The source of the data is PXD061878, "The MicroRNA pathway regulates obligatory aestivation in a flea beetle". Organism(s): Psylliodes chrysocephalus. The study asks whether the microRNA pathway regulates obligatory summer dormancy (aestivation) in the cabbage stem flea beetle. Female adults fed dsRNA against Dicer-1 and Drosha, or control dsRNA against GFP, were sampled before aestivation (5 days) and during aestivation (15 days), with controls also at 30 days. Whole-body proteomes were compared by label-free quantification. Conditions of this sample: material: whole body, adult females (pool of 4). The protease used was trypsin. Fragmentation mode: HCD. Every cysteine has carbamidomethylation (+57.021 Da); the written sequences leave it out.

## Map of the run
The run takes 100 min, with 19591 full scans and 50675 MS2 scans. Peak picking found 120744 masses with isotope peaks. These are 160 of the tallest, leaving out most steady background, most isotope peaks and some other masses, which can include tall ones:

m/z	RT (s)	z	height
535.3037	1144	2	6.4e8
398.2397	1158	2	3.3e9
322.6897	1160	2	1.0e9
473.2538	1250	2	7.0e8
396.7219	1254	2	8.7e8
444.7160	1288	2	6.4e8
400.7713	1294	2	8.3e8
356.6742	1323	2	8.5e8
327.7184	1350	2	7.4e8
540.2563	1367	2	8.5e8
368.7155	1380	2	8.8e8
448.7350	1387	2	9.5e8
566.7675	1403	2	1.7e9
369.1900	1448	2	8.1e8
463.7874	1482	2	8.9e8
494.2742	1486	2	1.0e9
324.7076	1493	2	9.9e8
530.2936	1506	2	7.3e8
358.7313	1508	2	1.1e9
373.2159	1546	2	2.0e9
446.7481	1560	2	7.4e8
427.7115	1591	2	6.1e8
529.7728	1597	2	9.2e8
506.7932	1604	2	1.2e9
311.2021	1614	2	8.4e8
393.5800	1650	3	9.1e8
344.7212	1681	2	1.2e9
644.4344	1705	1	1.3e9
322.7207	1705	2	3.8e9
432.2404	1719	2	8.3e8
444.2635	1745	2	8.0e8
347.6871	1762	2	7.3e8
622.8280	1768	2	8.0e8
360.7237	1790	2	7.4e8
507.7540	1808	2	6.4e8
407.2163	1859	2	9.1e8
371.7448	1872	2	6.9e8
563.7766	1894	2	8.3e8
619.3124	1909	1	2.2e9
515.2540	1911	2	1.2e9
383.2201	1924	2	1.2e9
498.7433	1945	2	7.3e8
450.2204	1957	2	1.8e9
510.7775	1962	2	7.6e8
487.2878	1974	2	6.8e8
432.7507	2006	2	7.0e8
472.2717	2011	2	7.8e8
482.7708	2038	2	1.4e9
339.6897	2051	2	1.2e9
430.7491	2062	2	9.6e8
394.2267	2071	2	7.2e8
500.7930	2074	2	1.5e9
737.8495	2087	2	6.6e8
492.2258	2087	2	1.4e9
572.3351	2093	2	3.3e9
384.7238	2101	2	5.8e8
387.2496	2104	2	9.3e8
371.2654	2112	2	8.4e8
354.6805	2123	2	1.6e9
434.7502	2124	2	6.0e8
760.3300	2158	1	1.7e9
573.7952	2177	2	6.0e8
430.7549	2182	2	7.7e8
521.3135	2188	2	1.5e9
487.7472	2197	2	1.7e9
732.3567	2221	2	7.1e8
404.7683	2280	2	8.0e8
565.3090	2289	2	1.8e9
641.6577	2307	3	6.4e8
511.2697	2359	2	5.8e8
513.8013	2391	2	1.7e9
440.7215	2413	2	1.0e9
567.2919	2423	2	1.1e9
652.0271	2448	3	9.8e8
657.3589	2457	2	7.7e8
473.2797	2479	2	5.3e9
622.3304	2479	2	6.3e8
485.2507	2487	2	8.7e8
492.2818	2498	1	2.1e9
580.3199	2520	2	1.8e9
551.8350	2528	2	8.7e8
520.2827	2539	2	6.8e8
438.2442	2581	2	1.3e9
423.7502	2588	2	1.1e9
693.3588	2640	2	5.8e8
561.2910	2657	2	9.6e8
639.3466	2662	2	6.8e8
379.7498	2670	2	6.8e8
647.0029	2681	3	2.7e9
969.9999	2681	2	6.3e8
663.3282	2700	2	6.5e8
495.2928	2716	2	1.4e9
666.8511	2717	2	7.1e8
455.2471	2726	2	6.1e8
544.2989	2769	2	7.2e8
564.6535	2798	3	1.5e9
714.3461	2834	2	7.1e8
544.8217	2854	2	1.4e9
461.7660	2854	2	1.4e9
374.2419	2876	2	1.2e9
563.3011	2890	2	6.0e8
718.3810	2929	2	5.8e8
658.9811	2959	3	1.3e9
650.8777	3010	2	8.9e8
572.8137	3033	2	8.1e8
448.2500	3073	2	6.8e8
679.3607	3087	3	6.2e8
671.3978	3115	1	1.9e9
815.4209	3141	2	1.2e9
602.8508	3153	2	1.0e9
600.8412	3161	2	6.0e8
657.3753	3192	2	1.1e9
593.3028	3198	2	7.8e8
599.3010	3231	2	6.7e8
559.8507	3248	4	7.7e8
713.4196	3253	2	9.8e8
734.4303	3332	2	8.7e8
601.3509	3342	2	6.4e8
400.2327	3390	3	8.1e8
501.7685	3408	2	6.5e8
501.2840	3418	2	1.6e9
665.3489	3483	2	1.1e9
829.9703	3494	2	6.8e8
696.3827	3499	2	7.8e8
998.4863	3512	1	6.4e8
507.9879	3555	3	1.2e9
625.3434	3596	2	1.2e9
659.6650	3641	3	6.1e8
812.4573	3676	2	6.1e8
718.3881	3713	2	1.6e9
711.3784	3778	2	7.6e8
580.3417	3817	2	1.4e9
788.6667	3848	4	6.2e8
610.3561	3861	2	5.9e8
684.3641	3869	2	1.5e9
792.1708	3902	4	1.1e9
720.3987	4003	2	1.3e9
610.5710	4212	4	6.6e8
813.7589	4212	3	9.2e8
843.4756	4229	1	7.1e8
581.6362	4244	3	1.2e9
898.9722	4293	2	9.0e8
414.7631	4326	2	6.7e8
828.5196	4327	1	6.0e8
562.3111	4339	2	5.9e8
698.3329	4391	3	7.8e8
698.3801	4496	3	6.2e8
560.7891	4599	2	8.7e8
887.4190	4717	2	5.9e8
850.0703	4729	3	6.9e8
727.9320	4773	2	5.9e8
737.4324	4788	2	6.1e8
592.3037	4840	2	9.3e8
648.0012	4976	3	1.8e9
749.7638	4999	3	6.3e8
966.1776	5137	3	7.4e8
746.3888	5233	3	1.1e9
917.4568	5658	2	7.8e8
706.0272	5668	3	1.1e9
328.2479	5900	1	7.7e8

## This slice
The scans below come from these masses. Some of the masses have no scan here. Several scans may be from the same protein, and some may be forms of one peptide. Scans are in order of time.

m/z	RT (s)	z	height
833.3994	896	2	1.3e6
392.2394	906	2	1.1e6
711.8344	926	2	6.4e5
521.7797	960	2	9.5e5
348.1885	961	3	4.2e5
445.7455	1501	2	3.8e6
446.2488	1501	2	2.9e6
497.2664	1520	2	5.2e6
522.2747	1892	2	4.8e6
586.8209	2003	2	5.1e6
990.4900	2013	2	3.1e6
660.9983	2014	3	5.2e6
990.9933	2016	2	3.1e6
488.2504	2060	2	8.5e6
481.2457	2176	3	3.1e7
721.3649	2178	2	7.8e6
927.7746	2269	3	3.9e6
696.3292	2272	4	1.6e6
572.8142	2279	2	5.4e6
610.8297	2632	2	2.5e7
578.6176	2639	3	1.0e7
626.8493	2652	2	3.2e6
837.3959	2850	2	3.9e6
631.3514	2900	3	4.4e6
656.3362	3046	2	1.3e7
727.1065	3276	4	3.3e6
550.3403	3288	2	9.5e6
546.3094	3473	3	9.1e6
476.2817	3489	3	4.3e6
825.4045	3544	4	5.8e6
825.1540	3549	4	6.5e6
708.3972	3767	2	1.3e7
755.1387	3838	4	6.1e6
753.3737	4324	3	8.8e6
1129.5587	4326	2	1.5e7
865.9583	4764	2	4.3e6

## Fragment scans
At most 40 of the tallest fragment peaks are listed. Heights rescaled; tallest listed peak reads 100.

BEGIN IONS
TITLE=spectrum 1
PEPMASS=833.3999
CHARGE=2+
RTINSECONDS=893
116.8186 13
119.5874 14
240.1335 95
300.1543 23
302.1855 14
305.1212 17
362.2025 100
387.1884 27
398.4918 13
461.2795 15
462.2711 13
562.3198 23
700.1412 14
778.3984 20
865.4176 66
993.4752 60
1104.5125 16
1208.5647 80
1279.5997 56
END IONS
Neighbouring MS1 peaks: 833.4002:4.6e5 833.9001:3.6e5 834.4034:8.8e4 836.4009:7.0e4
ID: not identified

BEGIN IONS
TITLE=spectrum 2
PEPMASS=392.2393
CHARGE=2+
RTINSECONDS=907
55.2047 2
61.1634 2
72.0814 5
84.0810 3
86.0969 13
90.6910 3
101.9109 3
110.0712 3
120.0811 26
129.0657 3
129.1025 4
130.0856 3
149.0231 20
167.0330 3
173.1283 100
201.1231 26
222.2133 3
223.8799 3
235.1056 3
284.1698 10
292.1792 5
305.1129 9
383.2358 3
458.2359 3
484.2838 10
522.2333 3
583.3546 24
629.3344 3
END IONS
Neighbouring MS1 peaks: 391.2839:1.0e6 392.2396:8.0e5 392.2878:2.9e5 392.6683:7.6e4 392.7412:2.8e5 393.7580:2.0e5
ID: SIVTVHK
Certainty: more likely than not
Also possible: none in contention
Interpreted peaks: [(173.1283, "a2"), (201.1231, "b2"), (583.3546, "y5"), (86.0969, "Imm-L/I"), (284.1698, "y2"), (484.2838, "y4"), (72.0814, "Imm-V"), (292.1792, "y5^2+"), (129.1025, "y1-H2O"), (84.0810, "Imm-K-NH3"), (383.2358, "y3"), (130.0856, "y1-NH3"), (110.0712, "Imm-H")]

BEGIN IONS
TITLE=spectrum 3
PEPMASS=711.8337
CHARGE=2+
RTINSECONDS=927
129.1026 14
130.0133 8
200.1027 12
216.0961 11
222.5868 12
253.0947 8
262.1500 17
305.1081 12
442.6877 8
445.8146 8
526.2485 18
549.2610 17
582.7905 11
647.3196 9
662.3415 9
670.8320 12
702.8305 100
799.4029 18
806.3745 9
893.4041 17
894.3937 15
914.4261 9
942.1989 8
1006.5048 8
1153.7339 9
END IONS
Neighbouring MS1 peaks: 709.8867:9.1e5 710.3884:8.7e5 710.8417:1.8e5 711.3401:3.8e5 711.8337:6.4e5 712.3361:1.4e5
ID: EEIHDHLSAESR
Certainty: almost certain
Also possible: none in contention
Interpreted peaks: [(702.8305, "parent-H2O^2+"), (799.4029, "y7"), (526.2485, "y9^2+"), (262.1500, "y2"), (549.2610, "y5"), (582.7905, "y10^2+"), (914.4261, "y8"), (662.3415, "y6"), (253.0947, "int(HD)")]

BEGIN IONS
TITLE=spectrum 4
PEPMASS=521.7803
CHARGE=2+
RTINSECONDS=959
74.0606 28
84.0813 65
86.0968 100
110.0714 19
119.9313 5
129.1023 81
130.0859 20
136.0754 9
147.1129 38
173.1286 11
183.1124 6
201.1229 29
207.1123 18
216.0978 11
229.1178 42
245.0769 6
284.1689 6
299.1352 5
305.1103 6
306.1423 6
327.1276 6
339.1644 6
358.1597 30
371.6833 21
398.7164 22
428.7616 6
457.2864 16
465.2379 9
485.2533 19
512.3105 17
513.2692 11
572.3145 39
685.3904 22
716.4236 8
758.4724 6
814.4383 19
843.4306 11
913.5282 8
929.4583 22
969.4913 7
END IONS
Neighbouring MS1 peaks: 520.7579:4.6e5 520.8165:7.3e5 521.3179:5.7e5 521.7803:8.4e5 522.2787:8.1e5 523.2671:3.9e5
ID: LDELDGRPK
Certainty: almost certain
Also possible: none in contention
Interpreted peaks: [(86.0968, "Imm-L/I"), (129.1023, "y1-H2O"), (84.0813, "Imm-K-NH3"), (229.1178, "b2"), (572.3145, "y5"), (147.1129, "y1"), (358.1597, "b3"), (201.1229, "a2"), (398.7164, "y7-H2O^2+"), (685.3904, "y6"), (929.4583, "y8"), (130.0859, "y1-NH3"), (814.4383, "y7"), (457.2864, "y4"), (513.2692, "parent-NH3^2+"), (465.2379, "y8^2+"), (245.0769, "int(DE)")]

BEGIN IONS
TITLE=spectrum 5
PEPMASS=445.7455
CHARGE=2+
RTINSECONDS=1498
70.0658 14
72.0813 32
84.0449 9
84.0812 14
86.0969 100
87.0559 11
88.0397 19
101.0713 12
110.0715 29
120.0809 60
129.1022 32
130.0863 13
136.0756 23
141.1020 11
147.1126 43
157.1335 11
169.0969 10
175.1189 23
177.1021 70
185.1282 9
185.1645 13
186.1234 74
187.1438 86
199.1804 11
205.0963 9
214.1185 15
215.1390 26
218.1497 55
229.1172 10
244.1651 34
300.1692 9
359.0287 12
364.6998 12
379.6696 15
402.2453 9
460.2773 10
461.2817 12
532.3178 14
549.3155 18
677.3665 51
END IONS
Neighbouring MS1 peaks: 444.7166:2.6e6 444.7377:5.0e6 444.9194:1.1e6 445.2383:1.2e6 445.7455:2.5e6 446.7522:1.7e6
ID: NVQFLNR
Certainty: about even
Also possible: none in contention
Interpreted peaks: [(86.0969, "Imm-L/I"), (186.1234, "a2"), (120.0809, "Imm-F"), (677.3665, "y5"), (72.0813, "Imm-V"), (175.1189, "y1"), (549.3155, "y4"), (214.1185, "b2"), (101.0713, "Imm-Q"), (87.0559, "a1"), (402.2453, "y3"), (84.0449, "Imm-Q-NH3")]

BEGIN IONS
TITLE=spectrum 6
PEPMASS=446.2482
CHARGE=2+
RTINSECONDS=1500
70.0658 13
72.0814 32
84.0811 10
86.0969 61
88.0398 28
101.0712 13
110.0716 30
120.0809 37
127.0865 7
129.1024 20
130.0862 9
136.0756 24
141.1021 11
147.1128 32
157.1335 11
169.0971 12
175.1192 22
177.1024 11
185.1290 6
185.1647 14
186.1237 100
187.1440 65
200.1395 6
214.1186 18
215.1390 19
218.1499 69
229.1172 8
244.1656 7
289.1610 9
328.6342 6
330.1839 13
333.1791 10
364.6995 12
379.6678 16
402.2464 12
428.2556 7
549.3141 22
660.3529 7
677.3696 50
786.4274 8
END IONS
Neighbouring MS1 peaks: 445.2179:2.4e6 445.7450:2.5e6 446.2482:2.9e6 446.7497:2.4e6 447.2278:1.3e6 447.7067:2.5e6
ID: NVQFLNR via the M+1 peak
Certainty: almost certain
Also possible: none in contention
Interpreted peaks: [(186.1237, "a2"), (86.0969, "Imm-L/I"), (677.3696, "y5"), (120.0809, "Imm-F"), (72.0814, "Imm-V"), (175.1192, "y1"), (549.3141, "y4"), (214.1186, "b2"), (101.0712, "Imm-Q"), (402.2464, "y3"), (289.1610, "y2"), (660.3529, "y5-NH3")]

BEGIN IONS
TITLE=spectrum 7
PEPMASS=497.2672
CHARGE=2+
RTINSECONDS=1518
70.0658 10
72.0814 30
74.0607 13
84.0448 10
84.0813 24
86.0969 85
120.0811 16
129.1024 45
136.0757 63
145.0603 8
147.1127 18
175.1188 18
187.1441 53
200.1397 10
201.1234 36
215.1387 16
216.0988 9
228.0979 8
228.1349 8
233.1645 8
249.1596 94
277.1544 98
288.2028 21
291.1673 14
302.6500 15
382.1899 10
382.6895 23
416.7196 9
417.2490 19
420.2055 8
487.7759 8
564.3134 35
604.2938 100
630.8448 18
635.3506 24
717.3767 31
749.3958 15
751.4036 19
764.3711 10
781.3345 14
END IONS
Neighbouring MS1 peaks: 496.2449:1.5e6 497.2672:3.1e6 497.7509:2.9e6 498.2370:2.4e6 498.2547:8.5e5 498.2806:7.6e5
ID: YLIPSESGK
Certainty: almost certain
Also possible: none in contention
Interpreted peaks: [(604.2938, "y6"), (277.1544, "b2"), (249.1596, "a2"), (86.0969, "Imm-L/I"), (136.0757, "Imm-Y"), (129.1024, "y1-H2O"), (717.3767, "y7"), (84.0813, "Imm-K-NH3"), (147.1127, "y1"), (302.6500, "y6^2+"), (291.1673, "y3"), (84.0448, "Imm-E-H2O"), (70.0658, "Imm-P"), (145.0603, "int(SG)"), (420.2055, "y4")]

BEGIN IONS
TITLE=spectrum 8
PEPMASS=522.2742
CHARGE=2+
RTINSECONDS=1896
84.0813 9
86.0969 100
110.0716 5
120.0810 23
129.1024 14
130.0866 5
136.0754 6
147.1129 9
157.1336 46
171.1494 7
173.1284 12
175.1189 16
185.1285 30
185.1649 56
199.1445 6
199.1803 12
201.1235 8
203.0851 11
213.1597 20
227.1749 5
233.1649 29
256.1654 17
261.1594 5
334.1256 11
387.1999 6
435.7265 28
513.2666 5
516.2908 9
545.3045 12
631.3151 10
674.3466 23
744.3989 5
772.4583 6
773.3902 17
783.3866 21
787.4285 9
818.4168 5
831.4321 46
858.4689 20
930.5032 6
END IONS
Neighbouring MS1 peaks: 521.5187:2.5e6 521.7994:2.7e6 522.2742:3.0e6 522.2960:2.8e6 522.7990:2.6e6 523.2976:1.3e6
ID: FISSIEGYK
Certainty: highly likely
Also possible: none in contention
Interpreted peaks: [(86.0969, "Imm-L/I"), (233.1649, "a2"), (120.0810, "Imm-F"), (783.3866, "y7"), (129.1024, "y1-H2O"), (147.1129, "y1"), (84.0813, "Imm-K-NH3"), (136.0754, "Imm-Y"), (513.2666, "parent-H2O^2+"), (261.1594, "b2"), (130.0866, "y1-NH3")]

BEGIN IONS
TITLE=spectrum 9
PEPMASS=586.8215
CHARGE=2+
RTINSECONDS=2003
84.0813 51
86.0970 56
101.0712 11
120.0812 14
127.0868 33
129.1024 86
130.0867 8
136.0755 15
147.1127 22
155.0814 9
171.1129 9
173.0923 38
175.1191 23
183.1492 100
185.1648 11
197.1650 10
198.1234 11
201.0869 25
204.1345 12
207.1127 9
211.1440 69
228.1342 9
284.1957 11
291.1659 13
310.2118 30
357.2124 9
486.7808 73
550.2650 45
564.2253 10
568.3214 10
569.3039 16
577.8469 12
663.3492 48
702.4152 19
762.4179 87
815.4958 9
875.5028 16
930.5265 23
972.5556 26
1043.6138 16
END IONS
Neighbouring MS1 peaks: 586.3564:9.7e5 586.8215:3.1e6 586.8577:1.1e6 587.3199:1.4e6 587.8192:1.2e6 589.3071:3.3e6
ID: AEPIVLGTNMK
Certainty: almost certain
Also possible: none in contention
Interpreted peaks: [(183.1492, "int(PI-CO)"), (762.4179, "y7"), (129.1024, "y1-H2O"), (486.7808, "y9^2+"), (211.1440, "int(PI)"), (86.0970, "Imm-L/I"), (84.0813, "Imm-K-NH3"), (663.3492, "y6"), (550.2650, "y5"), (173.0923, "a2"), (310.2118, "int(PIV)"), (972.5556, "y9"), (201.0869, "b2"), (147.1127, "y1"), (875.5028, "y8"), (171.1129, "int(LG)"), (130.0867, "y1-NH3")]

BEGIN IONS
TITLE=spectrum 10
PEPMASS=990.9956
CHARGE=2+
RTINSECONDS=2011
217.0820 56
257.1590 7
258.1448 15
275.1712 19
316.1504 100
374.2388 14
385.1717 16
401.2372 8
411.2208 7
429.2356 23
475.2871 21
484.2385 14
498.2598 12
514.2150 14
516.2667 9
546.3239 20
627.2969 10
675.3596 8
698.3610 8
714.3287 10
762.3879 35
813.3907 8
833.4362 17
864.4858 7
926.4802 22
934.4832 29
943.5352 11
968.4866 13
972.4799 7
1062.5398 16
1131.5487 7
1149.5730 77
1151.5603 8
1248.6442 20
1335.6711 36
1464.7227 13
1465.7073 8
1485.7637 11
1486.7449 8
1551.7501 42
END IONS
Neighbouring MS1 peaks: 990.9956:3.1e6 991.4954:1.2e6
ID: SEVISESVSQTASEATVQK via the M+1 peak
Certainty: almost certain
Also possible: none in contention
Interpreted peaks: [(316.1504, "b3"), (1149.5730, "y11"), (217.0820, "b2"), (1551.7501, "y15"), (1335.6711, "y13"), (934.4832, "y9"), (429.2356, "b4"), (475.2871, "y4"), (546.3239, "y5"), (1248.6442, "y12"), (275.1712, "y2"), (833.4362, "y8"), (1062.5398, "y10"), (258.1448, "y2-NH3"), (374.2388, "y3"), (1464.7227, "y14"), (498.2598, "b5-H2O"), (714.3287, "b7-H2O"), (627.2969, "b6-H2O"), (516.2667, "b5"), (813.3907, "b8-H2O"), (401.2372, "a4"), (257.1590, "y2-H2O"), (411.2208, "b4-H2O")]

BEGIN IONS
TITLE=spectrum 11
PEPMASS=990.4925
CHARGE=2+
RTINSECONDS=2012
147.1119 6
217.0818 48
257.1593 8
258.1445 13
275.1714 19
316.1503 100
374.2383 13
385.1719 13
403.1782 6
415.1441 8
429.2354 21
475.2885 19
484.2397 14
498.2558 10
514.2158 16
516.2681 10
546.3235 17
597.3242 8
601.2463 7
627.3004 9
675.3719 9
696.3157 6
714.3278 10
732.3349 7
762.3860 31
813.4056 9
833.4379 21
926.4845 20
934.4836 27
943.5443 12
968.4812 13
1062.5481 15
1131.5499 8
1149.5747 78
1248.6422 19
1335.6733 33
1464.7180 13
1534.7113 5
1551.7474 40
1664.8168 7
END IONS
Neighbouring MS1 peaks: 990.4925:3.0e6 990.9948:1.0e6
ID: SEVISESVSQTASEATVQK
Certainty: almost certain
Also possible: none in contention
Interpreted peaks: [(316.1503, "b3"), (1149.5747, "y11"), (217.0818, "b2"), (1551.7474, "y15"), (1335.6733, "y13"), (934.4836, "y9"), (429.2354, "b4"), (833.4379, "y8"), (275.1714, "y2"), (1248.6422, "y12"), (475.2885, "y4"), (546.3235, "y5"), (1062.5481, "y10"), (1464.7180, "y14"), (258.1445, "y2-NH3"), (374.2383, "y3"), (516.2681, "b5"), (714.3278, "b7-H2O"), (498.2558, "b5-H2O"), (627.3004, "b6-H2O"), (675.3719, "y6"), (813.4056, "b8-H2O"), (257.1593, "y2-H2O"), (1131.5499, "y11-H2O"), (732.3349, "b7"), (1664.8168, "y16"), (147.1119, "y1"), (1534.7113, "y15-NH3")]

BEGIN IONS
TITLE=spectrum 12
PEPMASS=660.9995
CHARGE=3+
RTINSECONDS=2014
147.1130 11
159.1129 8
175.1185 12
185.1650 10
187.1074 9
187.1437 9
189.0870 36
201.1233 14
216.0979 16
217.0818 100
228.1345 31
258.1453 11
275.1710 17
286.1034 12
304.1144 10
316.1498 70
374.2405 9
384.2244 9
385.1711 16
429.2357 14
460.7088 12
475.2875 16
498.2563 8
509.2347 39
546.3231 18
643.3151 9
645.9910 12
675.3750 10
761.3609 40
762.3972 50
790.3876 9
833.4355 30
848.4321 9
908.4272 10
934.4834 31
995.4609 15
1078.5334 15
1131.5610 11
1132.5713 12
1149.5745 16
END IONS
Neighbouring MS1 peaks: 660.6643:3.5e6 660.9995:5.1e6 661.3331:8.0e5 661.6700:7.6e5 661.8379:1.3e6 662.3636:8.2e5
ID: SEVISESVSQTASEATVQK via the M+1 peak
Certainty: almost certain
Also possible: none in contention
Interpreted peaks: [(217.0818, "b2"), (316.1498, "b3"), (762.3972, "y7"), (189.0870, "a2"), (228.1345, "int(VQ)"), (934.4834, "y9"), (833.4355, "y8"), (546.3231, "y5"), (275.1710, "y2"), (216.0979, "int(SQ)"), (475.2875, "y4"), (1149.5745, "y11"), (201.1233, "int(IS)"), (429.2357, "b4"), (1132.5713, "y11-H2O 13C"), (286.1034, "int(SES-H2O)"), (147.1130, "y1"), (1131.5610, "y11-H2O"), (258.1453, "y2-NH3"), (304.1144, "int(SES)"), (374.2405, "y3"), (187.1074, "int(SV)"), (498.2563, "b5-H2O"), (159.1129, "int(SV-CO)")]

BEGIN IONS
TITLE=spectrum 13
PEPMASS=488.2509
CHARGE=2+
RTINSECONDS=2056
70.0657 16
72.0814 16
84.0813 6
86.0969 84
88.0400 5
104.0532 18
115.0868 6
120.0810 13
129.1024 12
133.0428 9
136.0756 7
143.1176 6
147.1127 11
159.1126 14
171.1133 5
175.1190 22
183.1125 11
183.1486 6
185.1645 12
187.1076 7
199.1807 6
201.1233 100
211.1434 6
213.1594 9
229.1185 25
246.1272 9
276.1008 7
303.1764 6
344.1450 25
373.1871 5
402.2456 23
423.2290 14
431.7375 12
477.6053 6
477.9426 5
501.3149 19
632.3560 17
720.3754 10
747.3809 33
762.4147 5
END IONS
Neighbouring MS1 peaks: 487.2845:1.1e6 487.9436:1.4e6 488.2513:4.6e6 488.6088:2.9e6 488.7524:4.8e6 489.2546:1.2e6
ID: DLDMVVQR
Certainty: almost certain
Also possible: none in contention
Interpreted peaks: [(201.1233, "a2"), (86.0969, "Imm-L/I"), (747.3809, "y6"), (344.1450, "b3"), (229.1185, "b2"), (402.2456, "y3"), (175.1190, "y1"), (501.3149, "y4"), (104.0532, "Imm-M"), (632.3560, "y5"), (72.0814, "Imm-V"), (303.1764, "y2"), (88.0400, "a1")]

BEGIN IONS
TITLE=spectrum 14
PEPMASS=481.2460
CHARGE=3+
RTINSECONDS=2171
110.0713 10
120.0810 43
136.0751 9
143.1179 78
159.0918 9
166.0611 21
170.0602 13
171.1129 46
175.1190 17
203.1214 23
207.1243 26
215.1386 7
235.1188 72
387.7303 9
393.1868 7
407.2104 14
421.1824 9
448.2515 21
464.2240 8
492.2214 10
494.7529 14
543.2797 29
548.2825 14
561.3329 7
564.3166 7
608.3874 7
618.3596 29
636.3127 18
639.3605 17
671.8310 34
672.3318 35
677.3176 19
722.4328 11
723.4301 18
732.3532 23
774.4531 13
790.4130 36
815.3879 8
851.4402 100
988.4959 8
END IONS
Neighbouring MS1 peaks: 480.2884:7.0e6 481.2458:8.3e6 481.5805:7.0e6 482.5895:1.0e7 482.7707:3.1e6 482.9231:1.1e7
ID: VAGEPHPDVAFFR
Certainty: almost certain
Also possible: none in contention
Interpreted peaks: [(851.4402, "y7"), (143.1179, "a2"), (235.1188, "int(PH)"), (171.1129, "b2"), (120.0810, "Imm-F"), (672.3318, "y12^2+ 13C"), (671.8310, "y12^2+"), (543.2797, "y9^2+"), (207.1243, "int(PH-CO)"), (636.3127, "y11^2+"), (639.3605, "y5"), (175.1190, "y1"), (494.7529, "y8^2+"), (110.0713, "Imm-H"), (421.1824, "int(GEPH)"), (988.4959, "y8"), (393.1868, "b8-H2O^2+")]

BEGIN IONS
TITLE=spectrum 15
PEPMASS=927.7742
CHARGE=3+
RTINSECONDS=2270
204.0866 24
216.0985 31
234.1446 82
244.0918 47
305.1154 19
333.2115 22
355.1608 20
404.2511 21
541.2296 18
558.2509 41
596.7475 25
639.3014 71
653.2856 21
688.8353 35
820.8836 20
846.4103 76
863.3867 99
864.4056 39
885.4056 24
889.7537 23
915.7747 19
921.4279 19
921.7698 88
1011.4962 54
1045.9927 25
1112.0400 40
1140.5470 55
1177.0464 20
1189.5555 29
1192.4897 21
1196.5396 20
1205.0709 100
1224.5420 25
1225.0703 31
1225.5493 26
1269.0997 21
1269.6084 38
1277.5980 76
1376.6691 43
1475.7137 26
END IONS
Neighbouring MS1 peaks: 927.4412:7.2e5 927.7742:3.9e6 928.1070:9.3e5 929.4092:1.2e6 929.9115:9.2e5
ID: NEKGESTCSAQLVVHEFTTEEAVSK via the M+1 peak
Certainty: almost certain
Also possible: none in contention
Interpreted peaks: [(1205.0709, "y22^2+"), (921.7698, "parent-NH3^3+"), (234.1446, "y2"), (1277.5980, "y11"), (846.4103, "y8-H2O"), (639.3014, "y11^2+"), (1140.5470, "y10"), (1011.4962, "y9"), (244.0918, "b2"), (1376.6691, "y12"), (558.2509, "b5"), (1112.0400, "y20^2+"), (1269.6084, "y23^2+ 13C"), (688.8353, "y12^2+"), (216.0985, "a2"), (1475.7137, "y13"), (596.7475, "b11^2+"), (1224.5420, "b22^2+"), (885.4056, "b16^2+"), (333.2115, "y3"), (404.2511, "y4"), (653.2856, "b12^2+"), (1269.0997, "y23^2+"), (1192.4897, "b11"), (355.1608, "b3-NH3"), (820.8836, "b15^2+"), (1196.5396, "y22-NH3^2+"), (921.4279, "parent-H2O^3+"), (541.2296, "b5-NH3")]

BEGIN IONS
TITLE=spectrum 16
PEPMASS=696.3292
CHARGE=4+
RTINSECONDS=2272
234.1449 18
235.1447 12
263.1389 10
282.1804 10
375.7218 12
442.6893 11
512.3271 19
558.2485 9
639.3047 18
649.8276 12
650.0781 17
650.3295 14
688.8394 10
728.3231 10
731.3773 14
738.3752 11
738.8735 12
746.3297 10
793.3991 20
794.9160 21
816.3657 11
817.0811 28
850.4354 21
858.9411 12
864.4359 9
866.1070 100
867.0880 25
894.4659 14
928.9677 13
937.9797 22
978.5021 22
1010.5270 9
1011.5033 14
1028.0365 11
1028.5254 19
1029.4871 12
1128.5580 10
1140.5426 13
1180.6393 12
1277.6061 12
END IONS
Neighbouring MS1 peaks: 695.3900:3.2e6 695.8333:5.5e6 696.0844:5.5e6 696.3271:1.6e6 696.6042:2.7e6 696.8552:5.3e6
ID: NEKGESTCSAQLVVHEFTTEEAVSK via the M+2 peak
Certainty: highly likely
Also possible: none in contention
Interpreted peaks: [(937.9797, "y17^2+"), (794.9160, "y14^2+"), (850.4354, "y15-NH3^2+"), (639.3047, "y11^2+"), (234.1449, "y2"), (894.4659, "y16^2+"), (1011.5033, "y9"), (1140.5426, "y10"), (928.9677, "y17-H2O^2+"), (738.8735, "y13^2+ 13C"), (1277.6061, "y11"), (858.9411, "y15^2+"), (738.3752, "y13^2+"), (746.3297, "b7"), (688.8394, "y12^2+"), (728.3231, "b7-H2O"), (864.4359, "y8"), (558.2485, "b5")]

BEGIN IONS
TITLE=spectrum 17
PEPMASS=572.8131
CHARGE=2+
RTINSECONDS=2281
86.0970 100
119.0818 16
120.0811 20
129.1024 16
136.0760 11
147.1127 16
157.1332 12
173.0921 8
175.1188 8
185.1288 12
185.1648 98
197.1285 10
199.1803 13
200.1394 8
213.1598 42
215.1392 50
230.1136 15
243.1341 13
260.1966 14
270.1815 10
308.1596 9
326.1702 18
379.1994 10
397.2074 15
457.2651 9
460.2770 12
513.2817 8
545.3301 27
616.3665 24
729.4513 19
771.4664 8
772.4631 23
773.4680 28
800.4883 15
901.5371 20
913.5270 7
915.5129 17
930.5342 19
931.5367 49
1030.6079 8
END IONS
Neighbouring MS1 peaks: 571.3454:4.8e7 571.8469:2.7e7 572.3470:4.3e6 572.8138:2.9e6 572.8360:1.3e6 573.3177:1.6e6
ID: TQDNLIAELK
Certainty: almost certain
Also possible: none in contention
Interpreted peaks: [(86.0970, "Imm-L/I"), (915.5129, "y8"), (147.1127, "y1"), (129.1024, "y1-H2O"), (230.1136, "b2"), (800.4883, "y7"), (260.1966, "y2"), (460.2770, "y4"), (513.2817, "y9-H2O^2+")]
Likely also present: EITALAPSTIK, charge 2, m/z 572.34; its peaks: b2 243.1341, y5 545.3301, y6 616.3665, y7 729.4513, y9 901.5371

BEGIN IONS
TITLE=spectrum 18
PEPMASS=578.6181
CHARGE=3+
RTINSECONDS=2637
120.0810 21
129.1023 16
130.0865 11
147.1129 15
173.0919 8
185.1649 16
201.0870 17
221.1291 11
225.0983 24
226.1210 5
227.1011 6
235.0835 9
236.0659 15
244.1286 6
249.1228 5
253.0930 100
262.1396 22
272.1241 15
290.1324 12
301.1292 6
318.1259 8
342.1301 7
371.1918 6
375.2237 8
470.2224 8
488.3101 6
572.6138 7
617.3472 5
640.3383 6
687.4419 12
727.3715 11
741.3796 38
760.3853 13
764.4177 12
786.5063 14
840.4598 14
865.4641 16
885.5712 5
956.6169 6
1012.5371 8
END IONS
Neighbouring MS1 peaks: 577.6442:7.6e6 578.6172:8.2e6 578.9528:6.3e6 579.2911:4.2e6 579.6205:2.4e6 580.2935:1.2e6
ID: DHPEDKFTFELIDK
Certainty: almost certain
Also possible: none in contention
Interpreted peaks: [(253.0930, "b2"), (741.3796, "y12^2+"), (225.0983, "a2"), (262.1396, "y2"), (120.0810, "Imm-F"), (129.1023, "y1-H2O"), (865.4641, "y7"), (147.1129, "y1"), (764.4177, "y6"), (130.0865, "y1-NH3"), (221.1291, "int(FT-CO)"), (235.0835, "b2-H2O"), (470.2224, "int(PEDK)"), (1012.5371, "y8"), (375.2237, "y3"), (342.1301, "int(PED)"), (572.6138, "parent-H2O^3+"), (244.1286, "y2-H2O"), (227.1011, "int(PE)"), (488.3101, "y4"), (617.3472, "y5"), (249.1228, "int(FT)")]

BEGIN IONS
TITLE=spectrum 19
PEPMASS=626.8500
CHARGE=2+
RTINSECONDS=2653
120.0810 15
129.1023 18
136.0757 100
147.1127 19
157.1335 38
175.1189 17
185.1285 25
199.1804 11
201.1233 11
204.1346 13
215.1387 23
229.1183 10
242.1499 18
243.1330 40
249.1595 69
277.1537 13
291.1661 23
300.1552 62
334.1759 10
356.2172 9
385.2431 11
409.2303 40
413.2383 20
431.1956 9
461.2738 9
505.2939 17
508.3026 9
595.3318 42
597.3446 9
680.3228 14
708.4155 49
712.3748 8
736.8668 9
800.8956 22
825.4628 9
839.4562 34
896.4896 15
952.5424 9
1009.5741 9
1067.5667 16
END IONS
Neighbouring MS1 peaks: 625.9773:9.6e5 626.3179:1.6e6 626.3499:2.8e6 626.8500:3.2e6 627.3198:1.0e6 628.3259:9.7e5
ID: ALDLMLSVPHR via the M+1 peak
Certainty: almost certain
Also possible: none in contention
Interpreted peaks: [(300.1552, "b3"), (708.4155, "y6"), (595.3318, "y5"), (409.2303, "y3"), (157.1335, "a2"), (839.4562, "y7"), (185.1285, "b2"), (413.2383, "b4"), (175.1189, "y1"), (1067.5667, "y9"), (385.2431, "a4"), (201.1233, "int(LS)"), (229.1183, "int(LD)"), (508.3026, "y4"), (952.5424, "y8")]

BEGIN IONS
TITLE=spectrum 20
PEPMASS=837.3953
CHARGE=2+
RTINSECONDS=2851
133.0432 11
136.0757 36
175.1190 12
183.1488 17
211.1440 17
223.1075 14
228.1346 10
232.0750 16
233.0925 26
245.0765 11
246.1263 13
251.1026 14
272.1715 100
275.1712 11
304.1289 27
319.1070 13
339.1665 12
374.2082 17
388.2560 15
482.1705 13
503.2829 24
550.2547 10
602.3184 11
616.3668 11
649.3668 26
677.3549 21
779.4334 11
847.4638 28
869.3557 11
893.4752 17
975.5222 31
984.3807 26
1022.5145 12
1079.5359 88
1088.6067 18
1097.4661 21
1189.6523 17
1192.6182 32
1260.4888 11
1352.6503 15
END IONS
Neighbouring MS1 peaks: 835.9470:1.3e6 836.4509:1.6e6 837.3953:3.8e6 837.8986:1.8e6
ID: YSACLGENYLDLQK
Certainty: almost certain
Also possible: none in contention
Interpreted peaks: [(1079.5359, "y9"), (136.0757, "Imm-Y"), (1192.6182, "y10"), (304.1289, "b3-H2O"), (233.0925, "b2-H2O"), (503.2829, "y4"), (893.4752, "y7"), (232.0750, "int(AC)"), (1352.6503, "y11"), (388.2560, "y3"), (251.1026, "b2"), (223.1075, "a2"), (482.1705, "b4"), (319.1070, "int(SAC)"), (1022.5145, "y8"), (616.3668, "y5"), (133.0432, "Imm-C(cam)"), (779.4334, "y6"), (275.1712, "y2")]

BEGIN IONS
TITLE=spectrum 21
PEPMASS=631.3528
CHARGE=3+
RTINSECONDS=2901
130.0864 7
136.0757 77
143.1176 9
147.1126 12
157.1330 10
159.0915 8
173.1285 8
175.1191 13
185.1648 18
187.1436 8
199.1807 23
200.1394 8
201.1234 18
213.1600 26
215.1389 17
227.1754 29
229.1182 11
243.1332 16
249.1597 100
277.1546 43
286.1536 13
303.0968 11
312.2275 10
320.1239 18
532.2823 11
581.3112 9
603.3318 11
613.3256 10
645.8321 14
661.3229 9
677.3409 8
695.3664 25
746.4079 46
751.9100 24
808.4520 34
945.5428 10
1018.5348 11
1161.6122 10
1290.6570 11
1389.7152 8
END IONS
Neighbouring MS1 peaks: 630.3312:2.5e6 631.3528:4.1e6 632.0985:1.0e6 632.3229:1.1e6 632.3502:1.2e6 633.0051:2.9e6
ID: YIILVESEAKPPEYLK
Certainty: almost certain
Also possible: none in contention
Interpreted peaks: [(249.1597, "a2"), (136.0757, "Imm-Y"), (746.4079, "y6"), (277.1546, "b2"), (808.4520, "y14^2+"), (227.1754, "int(II)"), (213.1600, "int(LV)"), (695.3664, "y12^2+"), (751.9100, "y13^2+"), (199.1807, "int(II-CO)"), (201.1234, "int(VE-CO)"), (185.1648, "int(LV-CO)"), (645.8321, "y11^2+"), (147.1126, "y1"), (229.1182, "int(VE)"), (1290.6570, "y11"), (1161.6122, "y10"), (945.5428, "y8"), (581.3112, "y10^2+"), (1389.7152, "y12"), (200.1394, "int(AK)"), (130.0864, "y1-NH3")]

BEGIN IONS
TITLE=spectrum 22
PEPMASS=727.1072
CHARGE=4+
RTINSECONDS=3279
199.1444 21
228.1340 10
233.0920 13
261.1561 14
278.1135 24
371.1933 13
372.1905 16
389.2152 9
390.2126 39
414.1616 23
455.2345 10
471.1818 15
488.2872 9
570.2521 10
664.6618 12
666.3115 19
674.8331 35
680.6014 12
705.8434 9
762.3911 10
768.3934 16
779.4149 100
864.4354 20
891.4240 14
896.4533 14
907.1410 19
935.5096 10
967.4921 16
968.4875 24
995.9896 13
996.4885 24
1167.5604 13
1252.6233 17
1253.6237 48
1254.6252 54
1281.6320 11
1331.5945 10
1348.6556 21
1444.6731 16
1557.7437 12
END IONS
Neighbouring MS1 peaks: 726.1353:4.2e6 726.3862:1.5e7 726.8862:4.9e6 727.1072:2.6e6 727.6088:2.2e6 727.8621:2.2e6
ID: YNACLWLHSDALIPSNDGVPNLHGNK
Certainty: highly likely
Also possible: none in contention
Interpreted peaks: [(779.4149, "y7"), (390.2126, "y7^2+"), (674.8331, "y13^2+"), (278.1135, "b2"), (414.1616, "int(PSND)"), (1348.6556, "y13"), (666.3115, "y13-NH3^2+"), (1444.6731, "b12"), (471.1818, "int(PSNDG)"), (261.1561, "y2"), (1557.7437, "b13"), (1331.5945, "b11"), (935.5096, "y9"), (455.2345, "y4"), (570.2521, "int(PSNDGV)"), (228.1340, "int(NL)"), (762.3911, "y7-NH3")]

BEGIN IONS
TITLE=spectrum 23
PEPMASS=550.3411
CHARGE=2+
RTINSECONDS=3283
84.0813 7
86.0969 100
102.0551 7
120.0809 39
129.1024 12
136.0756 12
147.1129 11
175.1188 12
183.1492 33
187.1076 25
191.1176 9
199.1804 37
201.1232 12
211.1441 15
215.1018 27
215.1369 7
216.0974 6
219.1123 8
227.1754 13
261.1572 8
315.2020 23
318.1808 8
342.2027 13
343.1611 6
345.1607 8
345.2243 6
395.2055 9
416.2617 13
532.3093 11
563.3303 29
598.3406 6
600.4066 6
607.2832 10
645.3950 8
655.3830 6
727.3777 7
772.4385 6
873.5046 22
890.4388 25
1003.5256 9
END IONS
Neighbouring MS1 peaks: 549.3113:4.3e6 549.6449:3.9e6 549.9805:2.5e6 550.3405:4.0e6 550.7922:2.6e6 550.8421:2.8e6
ID: IIDILGQSLK
Certainty: more likely than not
Also possible: none in contention
Interpreted peaks: [(86.0969, "Imm-L/I"), (199.1804, "a2"), (873.5046, "y8"), (227.1754, "b2"), (342.2027, "b3"), (129.1024, "y1-H2O"), (147.1129, "y1"), (532.3093, "y5"), (645.3950, "y6"), (84.0813, "Imm-K-NH3")]

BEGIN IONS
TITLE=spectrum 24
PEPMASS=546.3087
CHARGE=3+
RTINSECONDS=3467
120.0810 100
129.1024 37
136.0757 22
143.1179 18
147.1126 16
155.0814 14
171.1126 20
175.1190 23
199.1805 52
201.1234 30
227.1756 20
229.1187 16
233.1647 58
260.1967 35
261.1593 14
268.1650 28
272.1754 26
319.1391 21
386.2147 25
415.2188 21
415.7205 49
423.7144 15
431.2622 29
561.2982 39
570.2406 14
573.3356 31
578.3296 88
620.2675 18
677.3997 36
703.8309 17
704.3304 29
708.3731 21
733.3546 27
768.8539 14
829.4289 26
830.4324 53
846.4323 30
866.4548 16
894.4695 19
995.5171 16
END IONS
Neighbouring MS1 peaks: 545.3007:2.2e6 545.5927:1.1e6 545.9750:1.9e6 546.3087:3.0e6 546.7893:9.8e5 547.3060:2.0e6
ID: IIKDNFDLVFGNLK via the M+1 peak
Certainty: almost certain
Also possible: none in contention
Interpreted peaks: [(120.0810, "Imm-F"), (578.3296, "y5"), (199.1805, "a2"), (561.2982, "y5-NH3"), (129.1024, "y1-H2O"), (677.3997, "y6"), (260.1967, "y2"), (846.4323, "b7"), (431.2622, "y4"), (319.1391, "int(FGN)"), (227.1756, "b2"), (147.1126, "y1")]

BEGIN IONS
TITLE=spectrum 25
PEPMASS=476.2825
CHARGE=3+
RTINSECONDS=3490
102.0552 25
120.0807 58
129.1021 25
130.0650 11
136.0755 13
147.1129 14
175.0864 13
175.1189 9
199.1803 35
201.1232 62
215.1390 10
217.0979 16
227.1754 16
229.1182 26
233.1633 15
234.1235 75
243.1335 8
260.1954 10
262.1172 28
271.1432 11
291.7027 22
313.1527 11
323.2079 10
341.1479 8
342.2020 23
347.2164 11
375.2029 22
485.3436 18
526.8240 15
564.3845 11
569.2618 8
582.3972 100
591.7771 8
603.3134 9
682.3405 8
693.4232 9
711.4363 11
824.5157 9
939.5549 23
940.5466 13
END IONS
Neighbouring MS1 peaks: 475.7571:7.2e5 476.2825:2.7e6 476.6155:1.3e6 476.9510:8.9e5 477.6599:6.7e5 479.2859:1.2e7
ID: NFLLDIEPPKLK
Certainty: almost certain
Also possible: none in contention
Interpreted peaks: [(582.3972, "y5"), (234.1235, "a2"), (201.1232, "int(LD-CO)"), (120.0807, "Imm-F"), (199.1803, "int(LL-CO)"), (262.1172, "b2"), (229.1182, "int(LD)"), (129.1021, "y1-H2O"), (102.0552, "Imm-E"), (342.2020, "int(LLD)"), (939.5549, "y8"), (291.7027, "y5^2+"), (375.2029, "b3"), (485.3436, "y4"), (227.1754, "int(LL)"), (526.8240, "y9^2+"), (147.1129, "y1"), (711.4363, "y6"), (347.2164, "y6-H2O^2+"), (323.2079, "int(PPK)"), (215.1390, "int(IE-CO)"), (260.1954, "y2"), (693.4232, "y6-H2O"), (824.5157, "y7"), (603.3134, "b5"), (243.1335, "int(IE)")]

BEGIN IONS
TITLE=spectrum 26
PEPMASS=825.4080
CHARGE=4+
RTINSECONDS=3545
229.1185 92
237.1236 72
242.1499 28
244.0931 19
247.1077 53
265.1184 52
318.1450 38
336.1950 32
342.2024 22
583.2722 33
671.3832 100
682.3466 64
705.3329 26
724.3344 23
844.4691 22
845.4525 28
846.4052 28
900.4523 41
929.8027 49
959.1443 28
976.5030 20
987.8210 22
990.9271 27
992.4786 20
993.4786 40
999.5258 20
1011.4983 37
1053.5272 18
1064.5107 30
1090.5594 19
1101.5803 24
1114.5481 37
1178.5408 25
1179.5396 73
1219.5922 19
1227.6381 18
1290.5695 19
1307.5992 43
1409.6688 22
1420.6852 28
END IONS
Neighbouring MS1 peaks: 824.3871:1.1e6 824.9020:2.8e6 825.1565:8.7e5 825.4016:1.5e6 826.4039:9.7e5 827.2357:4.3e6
ID: YTASSPDELNLHEGDVVELLDVNDPSPSKR via the M+2 peak
Certainty: highly likely
Also possible: none in contention
Interpreted peaks: [(671.3832, "y6"), (229.1185, "int(VE)"), (237.1236, "a2"), (247.1077, "b2-H2O"), (265.1184, "b2"), (929.8027, "y25^3+"), (900.4523, "y8"), (318.1450, "b3-H2O"), (1114.5481, "y10"), (1011.4983, "y28^3+"), (336.1950, "y6^2+"), (342.2024, "int(VEL)"), (987.8210, "y27^3+"), (999.5258, "y9"), (1227.6381, "y11"), (1053.5272, "y19^2+")]

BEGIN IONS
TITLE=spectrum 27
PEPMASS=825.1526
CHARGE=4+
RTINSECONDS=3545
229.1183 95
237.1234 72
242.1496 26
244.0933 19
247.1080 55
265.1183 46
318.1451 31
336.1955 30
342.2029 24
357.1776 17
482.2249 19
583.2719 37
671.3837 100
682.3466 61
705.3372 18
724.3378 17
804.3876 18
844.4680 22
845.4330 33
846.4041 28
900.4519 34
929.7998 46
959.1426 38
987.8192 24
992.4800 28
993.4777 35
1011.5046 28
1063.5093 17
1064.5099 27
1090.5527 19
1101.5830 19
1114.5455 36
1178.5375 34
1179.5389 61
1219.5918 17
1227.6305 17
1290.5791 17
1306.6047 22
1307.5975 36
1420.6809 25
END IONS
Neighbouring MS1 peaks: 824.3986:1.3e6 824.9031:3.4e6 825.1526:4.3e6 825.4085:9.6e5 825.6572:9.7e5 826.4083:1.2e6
ID: YTASSPDELNLHEGDVVELLDVNDPSPSKR via the M+1 peak
Certainty: about even
Also possible: YTASSPDELN[Deamidated]LHEGDVVELLDVNDPSPSKR, less likely
Interpreted peaks under the best match: [(671.3837, "y6"), (237.1234, "a2"), (247.1080, "b2-H2O"), (265.1183, "b2"), (929.7998, "y25^3+"), (1114.5455, "y10"), (900.4519, "y8"), (318.1451, "b3-H2O"), (336.1955, "y6^2+"), (1011.5046, "y28^3+"), (342.2029, "int(VEL)"), (987.8192, "y27^3+"), (357.1776, "int(ELN)"), (1227.6305, "y11")]

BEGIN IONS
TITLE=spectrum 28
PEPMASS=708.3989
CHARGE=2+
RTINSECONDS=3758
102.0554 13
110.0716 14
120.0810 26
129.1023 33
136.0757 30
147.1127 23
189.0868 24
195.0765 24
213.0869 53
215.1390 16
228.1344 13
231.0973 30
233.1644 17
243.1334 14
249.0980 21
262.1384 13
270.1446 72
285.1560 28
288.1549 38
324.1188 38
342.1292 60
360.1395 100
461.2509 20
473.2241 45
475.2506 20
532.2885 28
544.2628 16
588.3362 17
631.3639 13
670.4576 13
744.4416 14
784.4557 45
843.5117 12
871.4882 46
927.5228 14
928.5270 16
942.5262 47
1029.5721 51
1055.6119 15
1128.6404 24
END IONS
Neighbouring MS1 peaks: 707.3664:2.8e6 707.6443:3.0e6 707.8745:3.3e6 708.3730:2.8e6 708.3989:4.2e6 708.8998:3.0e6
ID: TSVVGEVLVAWQK
Certainty: almost certain
Also possible: none in contention
Interpreted peaks: [(270.1446, "b3-H2O"), (1029.5721, "y9"), (288.1549, "b3"), (129.1023, "y1-H2O"), (532.2885, "y4"), (189.0868, "b2"), (1128.6404, "y10"), (147.1127, "y1"), (461.2509, "y3"), (744.4416, "y6"), (102.0554, "Imm-E"), (843.5117, "y7")]

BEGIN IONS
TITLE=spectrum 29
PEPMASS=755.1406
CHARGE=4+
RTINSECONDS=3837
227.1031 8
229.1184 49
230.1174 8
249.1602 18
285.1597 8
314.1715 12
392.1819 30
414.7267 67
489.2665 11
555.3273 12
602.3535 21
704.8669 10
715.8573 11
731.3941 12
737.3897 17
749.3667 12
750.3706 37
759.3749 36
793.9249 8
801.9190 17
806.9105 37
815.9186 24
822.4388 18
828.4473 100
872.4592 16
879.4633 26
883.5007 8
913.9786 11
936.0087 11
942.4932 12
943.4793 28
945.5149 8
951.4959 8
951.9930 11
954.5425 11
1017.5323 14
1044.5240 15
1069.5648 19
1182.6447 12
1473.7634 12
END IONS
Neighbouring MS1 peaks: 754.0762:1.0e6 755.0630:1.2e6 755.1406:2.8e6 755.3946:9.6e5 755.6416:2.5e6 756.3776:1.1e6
ID: LAEVIEHLHVECSILTGATDPEIDNIK via the M+1 peak
Certainty: highly likely
Also possible: none in contention
Interpreted peaks: [(828.4473, "y7"), (414.7267, "y7^2+"), (229.1184, "int(EV)"), (806.9105, "b14-H2O^2+"), (759.3749, "b13^2+"), (943.4793, "y8"), (815.9186, "b14^2+"), (602.3535, "y5"), (872.4592, "b15^2+"), (1044.5240, "y9"), (731.3941, "y6"), (942.4932, "b17-H2O^2+"), (314.1715, "b3"), (951.9930, "b17^2+ 13C"), (715.8573, "b12^2+"), (913.9786, "b16-H2O^2+"), (489.2665, "y4"), (793.9249, "y15^2+"), (951.4959, "b17^2+"), (227.1031, "int(PE)")]

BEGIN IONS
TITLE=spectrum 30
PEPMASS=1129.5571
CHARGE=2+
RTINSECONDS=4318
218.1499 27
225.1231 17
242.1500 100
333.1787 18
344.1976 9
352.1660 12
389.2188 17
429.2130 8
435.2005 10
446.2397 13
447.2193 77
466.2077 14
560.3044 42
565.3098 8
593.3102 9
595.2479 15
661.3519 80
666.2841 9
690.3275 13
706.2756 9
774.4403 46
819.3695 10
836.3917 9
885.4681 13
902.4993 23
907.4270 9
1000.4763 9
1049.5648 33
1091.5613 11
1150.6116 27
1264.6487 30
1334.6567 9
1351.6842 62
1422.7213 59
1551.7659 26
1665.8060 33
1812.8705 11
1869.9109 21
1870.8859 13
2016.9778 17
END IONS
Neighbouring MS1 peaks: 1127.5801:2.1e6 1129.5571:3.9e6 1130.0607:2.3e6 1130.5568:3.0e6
ID: LQFGFNEASNTFQLTINDAK
Certainty: almost certain
Also possible: none in contention
Interpreted peaks: [(242.1500, "b2"), (661.3519, "y6"), (447.2193, "y4"), (1351.6842, "y12"), (1422.7213, "y13"), (774.4403, "y7"), (560.3044, "y5"), (1665.8060, "y15"), (1049.5648, "y9"), (1264.6487, "y11"), (218.1499, "y2"), (1150.6116, "y10"), (1551.7659, "y14"), (902.4993, "y8"), (1869.9109, "y17"), (333.1787, "y3"), (225.1231, "b2-NH3"), (2016.9778, "y18"), (389.2188, "b3"), (466.2077, "int(FGFN)"), (690.3275, "b6-NH3"), (885.4681, "y8-NH3"), (446.2397, "b4"), (352.1660, "int(FGF)"), (1812.8705, "y16"), (819.3695, "b7-NH3"), (907.4270, "b8"), (593.3102, "b5"), (1000.4763, "y18-NH3^2+"), (836.3917, "b7"), (1334.6567, "y12-NH3"), (429.2130, "b4-NH3"), (565.3098, "a5")]

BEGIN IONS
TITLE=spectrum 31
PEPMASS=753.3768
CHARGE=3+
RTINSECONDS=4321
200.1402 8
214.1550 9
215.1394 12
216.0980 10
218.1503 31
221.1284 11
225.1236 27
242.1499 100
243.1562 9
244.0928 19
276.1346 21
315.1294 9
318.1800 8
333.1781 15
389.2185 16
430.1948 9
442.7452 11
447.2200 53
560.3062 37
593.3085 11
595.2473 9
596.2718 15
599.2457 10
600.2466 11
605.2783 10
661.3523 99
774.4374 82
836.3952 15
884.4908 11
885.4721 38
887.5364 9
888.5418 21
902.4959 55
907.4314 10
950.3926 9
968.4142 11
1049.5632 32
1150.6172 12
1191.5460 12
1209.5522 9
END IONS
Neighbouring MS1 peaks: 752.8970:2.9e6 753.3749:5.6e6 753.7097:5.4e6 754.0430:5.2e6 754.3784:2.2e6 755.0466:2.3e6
The same neutral mass as scan 30, at another charge and at about the same time. The peaks in common include scan 30's y3, y4, y5, y6, y7, y8, y9 and y10.
ID: LQFGFNEASNTFQLTINDAK
Certainty: almost certain
Also possible: none in contention
Interpreted peaks: [(242.1499, "b2"), (661.3523, "y6"), (774.4374, "y7"), (902.4959, "y8"), (447.2200, "y4"), (885.4721, "y8-NH3"), (560.3062, "y5"), (1049.5632, "y9"), (218.1503, "y2"), (225.1236, "b2-NH3"), (276.1346, "int(QF)"), (244.0928, "int(NE)"), (389.2185, "b3"), (836.3952, "b7"), (333.1781, "y3"), (1150.6172, "y10"), (1191.5460, "b11-H2O"), (215.1394, "int(LT)"), (593.3085, "b5"), (884.4908, "y8-H2O"), (442.7452, "y8-H2O^2+"), (216.0980, "int(NT)"), (907.4314, "b8"), (243.1562, "b2 13C"), (430.1948, "y4-NH3"), (315.1294, "int(NEA)"), (1209.5522, "b11"), (214.1550, "a2"), (200.1402, "y2-H2O")]

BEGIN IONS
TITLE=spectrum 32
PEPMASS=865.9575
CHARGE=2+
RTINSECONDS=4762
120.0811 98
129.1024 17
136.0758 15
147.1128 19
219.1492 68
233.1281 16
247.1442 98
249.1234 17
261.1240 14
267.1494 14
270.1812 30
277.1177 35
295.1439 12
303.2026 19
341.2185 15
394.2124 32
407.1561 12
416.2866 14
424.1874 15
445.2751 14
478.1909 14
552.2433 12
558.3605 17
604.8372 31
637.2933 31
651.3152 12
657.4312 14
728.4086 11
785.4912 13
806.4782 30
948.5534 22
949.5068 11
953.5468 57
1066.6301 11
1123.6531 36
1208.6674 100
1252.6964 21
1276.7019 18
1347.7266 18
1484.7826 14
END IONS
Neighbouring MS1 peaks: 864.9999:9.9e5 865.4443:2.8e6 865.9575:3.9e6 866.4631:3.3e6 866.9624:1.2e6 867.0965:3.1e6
ID: VFFEPYYQVLNALK
Certainty: almost certain
Also possible: none in contention
Interpreted peaks: [(1208.6674, "y10"), (247.1442, "b2"), (120.0811, "Imm-F"), (219.1492, "a2"), (277.1177, "int(FE)"), (394.2124, "b3"), (604.8372, "y10^2+"), (948.5534, "y8"), (147.1128, "y1"), (249.1234, "int(FE-CO)"), (129.1024, "y1-H2O"), (558.3605, "y5"), (233.1281, "int(PY-CO)"), (341.2185, "int(QVL)"), (136.0758, "Imm-Y"), (424.1874, "int(FFE)"), (657.4312, "y6"), (445.2751, "y4"), (261.1240, "int(PY)"), (1484.7826, "y12"), (267.1494, "int(FF-CO)"), (785.4912, "y7"), (651.3152, "int(PYYQV)"), (295.1439, "int(FF)"), (552.2433, "int(PYYQ)")]
Likely also present: SDFGAEGIFGGYLLGVK, charge 2, m/z 865.44; its peaks: y3 303.2026, b4 407.1561, y4 416.2866, b5 478.1909, y8 806.4782, y9 953.5468, y10 1066.6301, y11 1123.6531, y12 1252.6964

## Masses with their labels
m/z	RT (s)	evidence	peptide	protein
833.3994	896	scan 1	unassigned	-
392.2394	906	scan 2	SIVTVHK (uncertain)	a variant or close relative of Obscurin (A0A9P0GAI6), if the peptide is right
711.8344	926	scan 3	EEIHDHLSAESR	Obscurin (A0A9P0GAI6)
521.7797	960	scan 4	LDELDGRPK	Obscurin (A0A9P0GAI6)
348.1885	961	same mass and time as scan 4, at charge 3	LDELDGRPK	Obscurin (A0A9P0GAI6)
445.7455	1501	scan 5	NVQFLNR (uncertain)	RZ-type domain-containing protein (A0A9P0CQ42), if the peptide is right
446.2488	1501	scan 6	NVQFLNR via the M+1 peak	RZ-type domain-containing protein (A0A9P0CQ42)
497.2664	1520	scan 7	YLIPSESGK	Obscurin (A0A9P0GAI6)
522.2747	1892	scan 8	FISSIEGYK	Obscurin (A0A9P0GAI6)
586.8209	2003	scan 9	AEPIVLGTNMK	a variant or close relative of Obscurin (A0A9P0GAI6)
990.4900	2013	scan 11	SEVISESVSQTASEATVQK	Obscurin (A0A9P0GAI6)
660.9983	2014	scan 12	SEVISESVSQTASEATVQK via the M+1 peak	Obscurin (A0A9P0GAI6)
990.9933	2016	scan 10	SEVISESVSQTASEATVQK via the M+1 peak	Obscurin (A0A9P0GAI6)
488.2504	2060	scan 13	DLDMVVQR	Obscurin (A0A9P0GAI6)
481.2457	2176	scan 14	VAGEPHPDVAFFR	Obscurin (A0A9P0GAI6)
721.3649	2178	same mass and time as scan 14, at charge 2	VAGEPHPDVAFFR	Obscurin (A0A9P0GAI6)
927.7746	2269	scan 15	NEKGESTCSAQLVVHEFTTEEAVSK via the M+1 peak	Obscurin (A0A9P0GAI6)
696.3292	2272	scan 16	NEKGESTCSAQLVVHEFTTEEAVSK via the M+2 peak	Obscurin (A0A9P0GAI6)
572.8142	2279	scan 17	TQDNLIAELK	Obscurin (A0A9P0GAI6)
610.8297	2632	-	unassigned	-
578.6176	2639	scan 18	DHPEDKFTFELIDK	Obscurin (A0A9P0GAI6)
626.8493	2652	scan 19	ALDLMLSVPHR via the M+1 peak	Obscurin (A0A9P0GAI6)
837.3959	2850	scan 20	YSACLGENYLDLQK	Obscurin (A0A9P0GAI6)
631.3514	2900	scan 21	YIILVESEAKPPEYLK	RZ-type domain-containing protein (A0A9P0CQ42)
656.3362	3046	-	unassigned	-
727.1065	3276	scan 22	YNACLWLHSDALIPSNDGVPNLHGNK	Uncharacterized protein (A0A9P0CZ20)
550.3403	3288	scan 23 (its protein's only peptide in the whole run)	IIDILGQSLK (uncertain)	SET domain-containing protein (A0A9P0CRW8), if the peptide is right (rests on one peptide)
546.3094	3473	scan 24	IIKDNFDLVFGNLK via the M+1 peak	Obscurin (A0A9P0GAI6)
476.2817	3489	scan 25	NFLLDIEPPKLK	Uncharacterized protein (A0A9P0CZ20)
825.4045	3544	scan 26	YTASSPDELNLHEGDVVELLDVNDPSPSKR via the M+2 peak	Obscurin (A0A9P0GAI6)
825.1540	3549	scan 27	YTASSPDELNLHEGDVVELLDVNDPSPSKR via the M+1 peak (uncertain)	Obscurin (A0A9P0GAI6), if the peptide is right
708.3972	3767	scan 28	TSVVGEVLVAWQK	Obscurin (A0A9P0GAI6)
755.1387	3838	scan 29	LAEVIEHLHVECSILTGATDPEIDNIK via the M+1 peak	Uncharacterized protein (A0A9P0CZ20)
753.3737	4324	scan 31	LQFGFNEASNTFQLTINDAK	Obscurin (A0A9P0GAI6)
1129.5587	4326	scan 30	LQFGFNEASNTFQLTINDAK	Obscurin (A0A9P0GAI6)
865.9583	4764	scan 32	VFFEPYYQVLNALK	RZ-type domain-containing protein (A0A9P0CQ42)

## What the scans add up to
- Scans 3, 4, 7, 8, 9, 10, 11, 12, 13, 14, 15, 16, 17, 18, 19, 20, 24, 26, 28, 30 and 31: 17 peptides of Obscurin (PSYICH_LOCUS8494, A0A9P0GAI6) or of its close relatives. Scans 2 and 27 may belong here too.
- Scans 6, 21 and 32: 3 peptides of RZ-type domain-containing protein (PSYICH_LOCUS4117, A0A9P0CQ42). These scans cover residues 353-359, 449-462 and 474-489 of its 2032 residues. Scan 5 may belong here too.
- Scans 22, 25 and 29: 3 peptides of Uncharacterized protein (PSYICH_LOCUS7876, A0A9P0CZ20). These scans cover residues 76-102 and 116-153 of its 176 residues.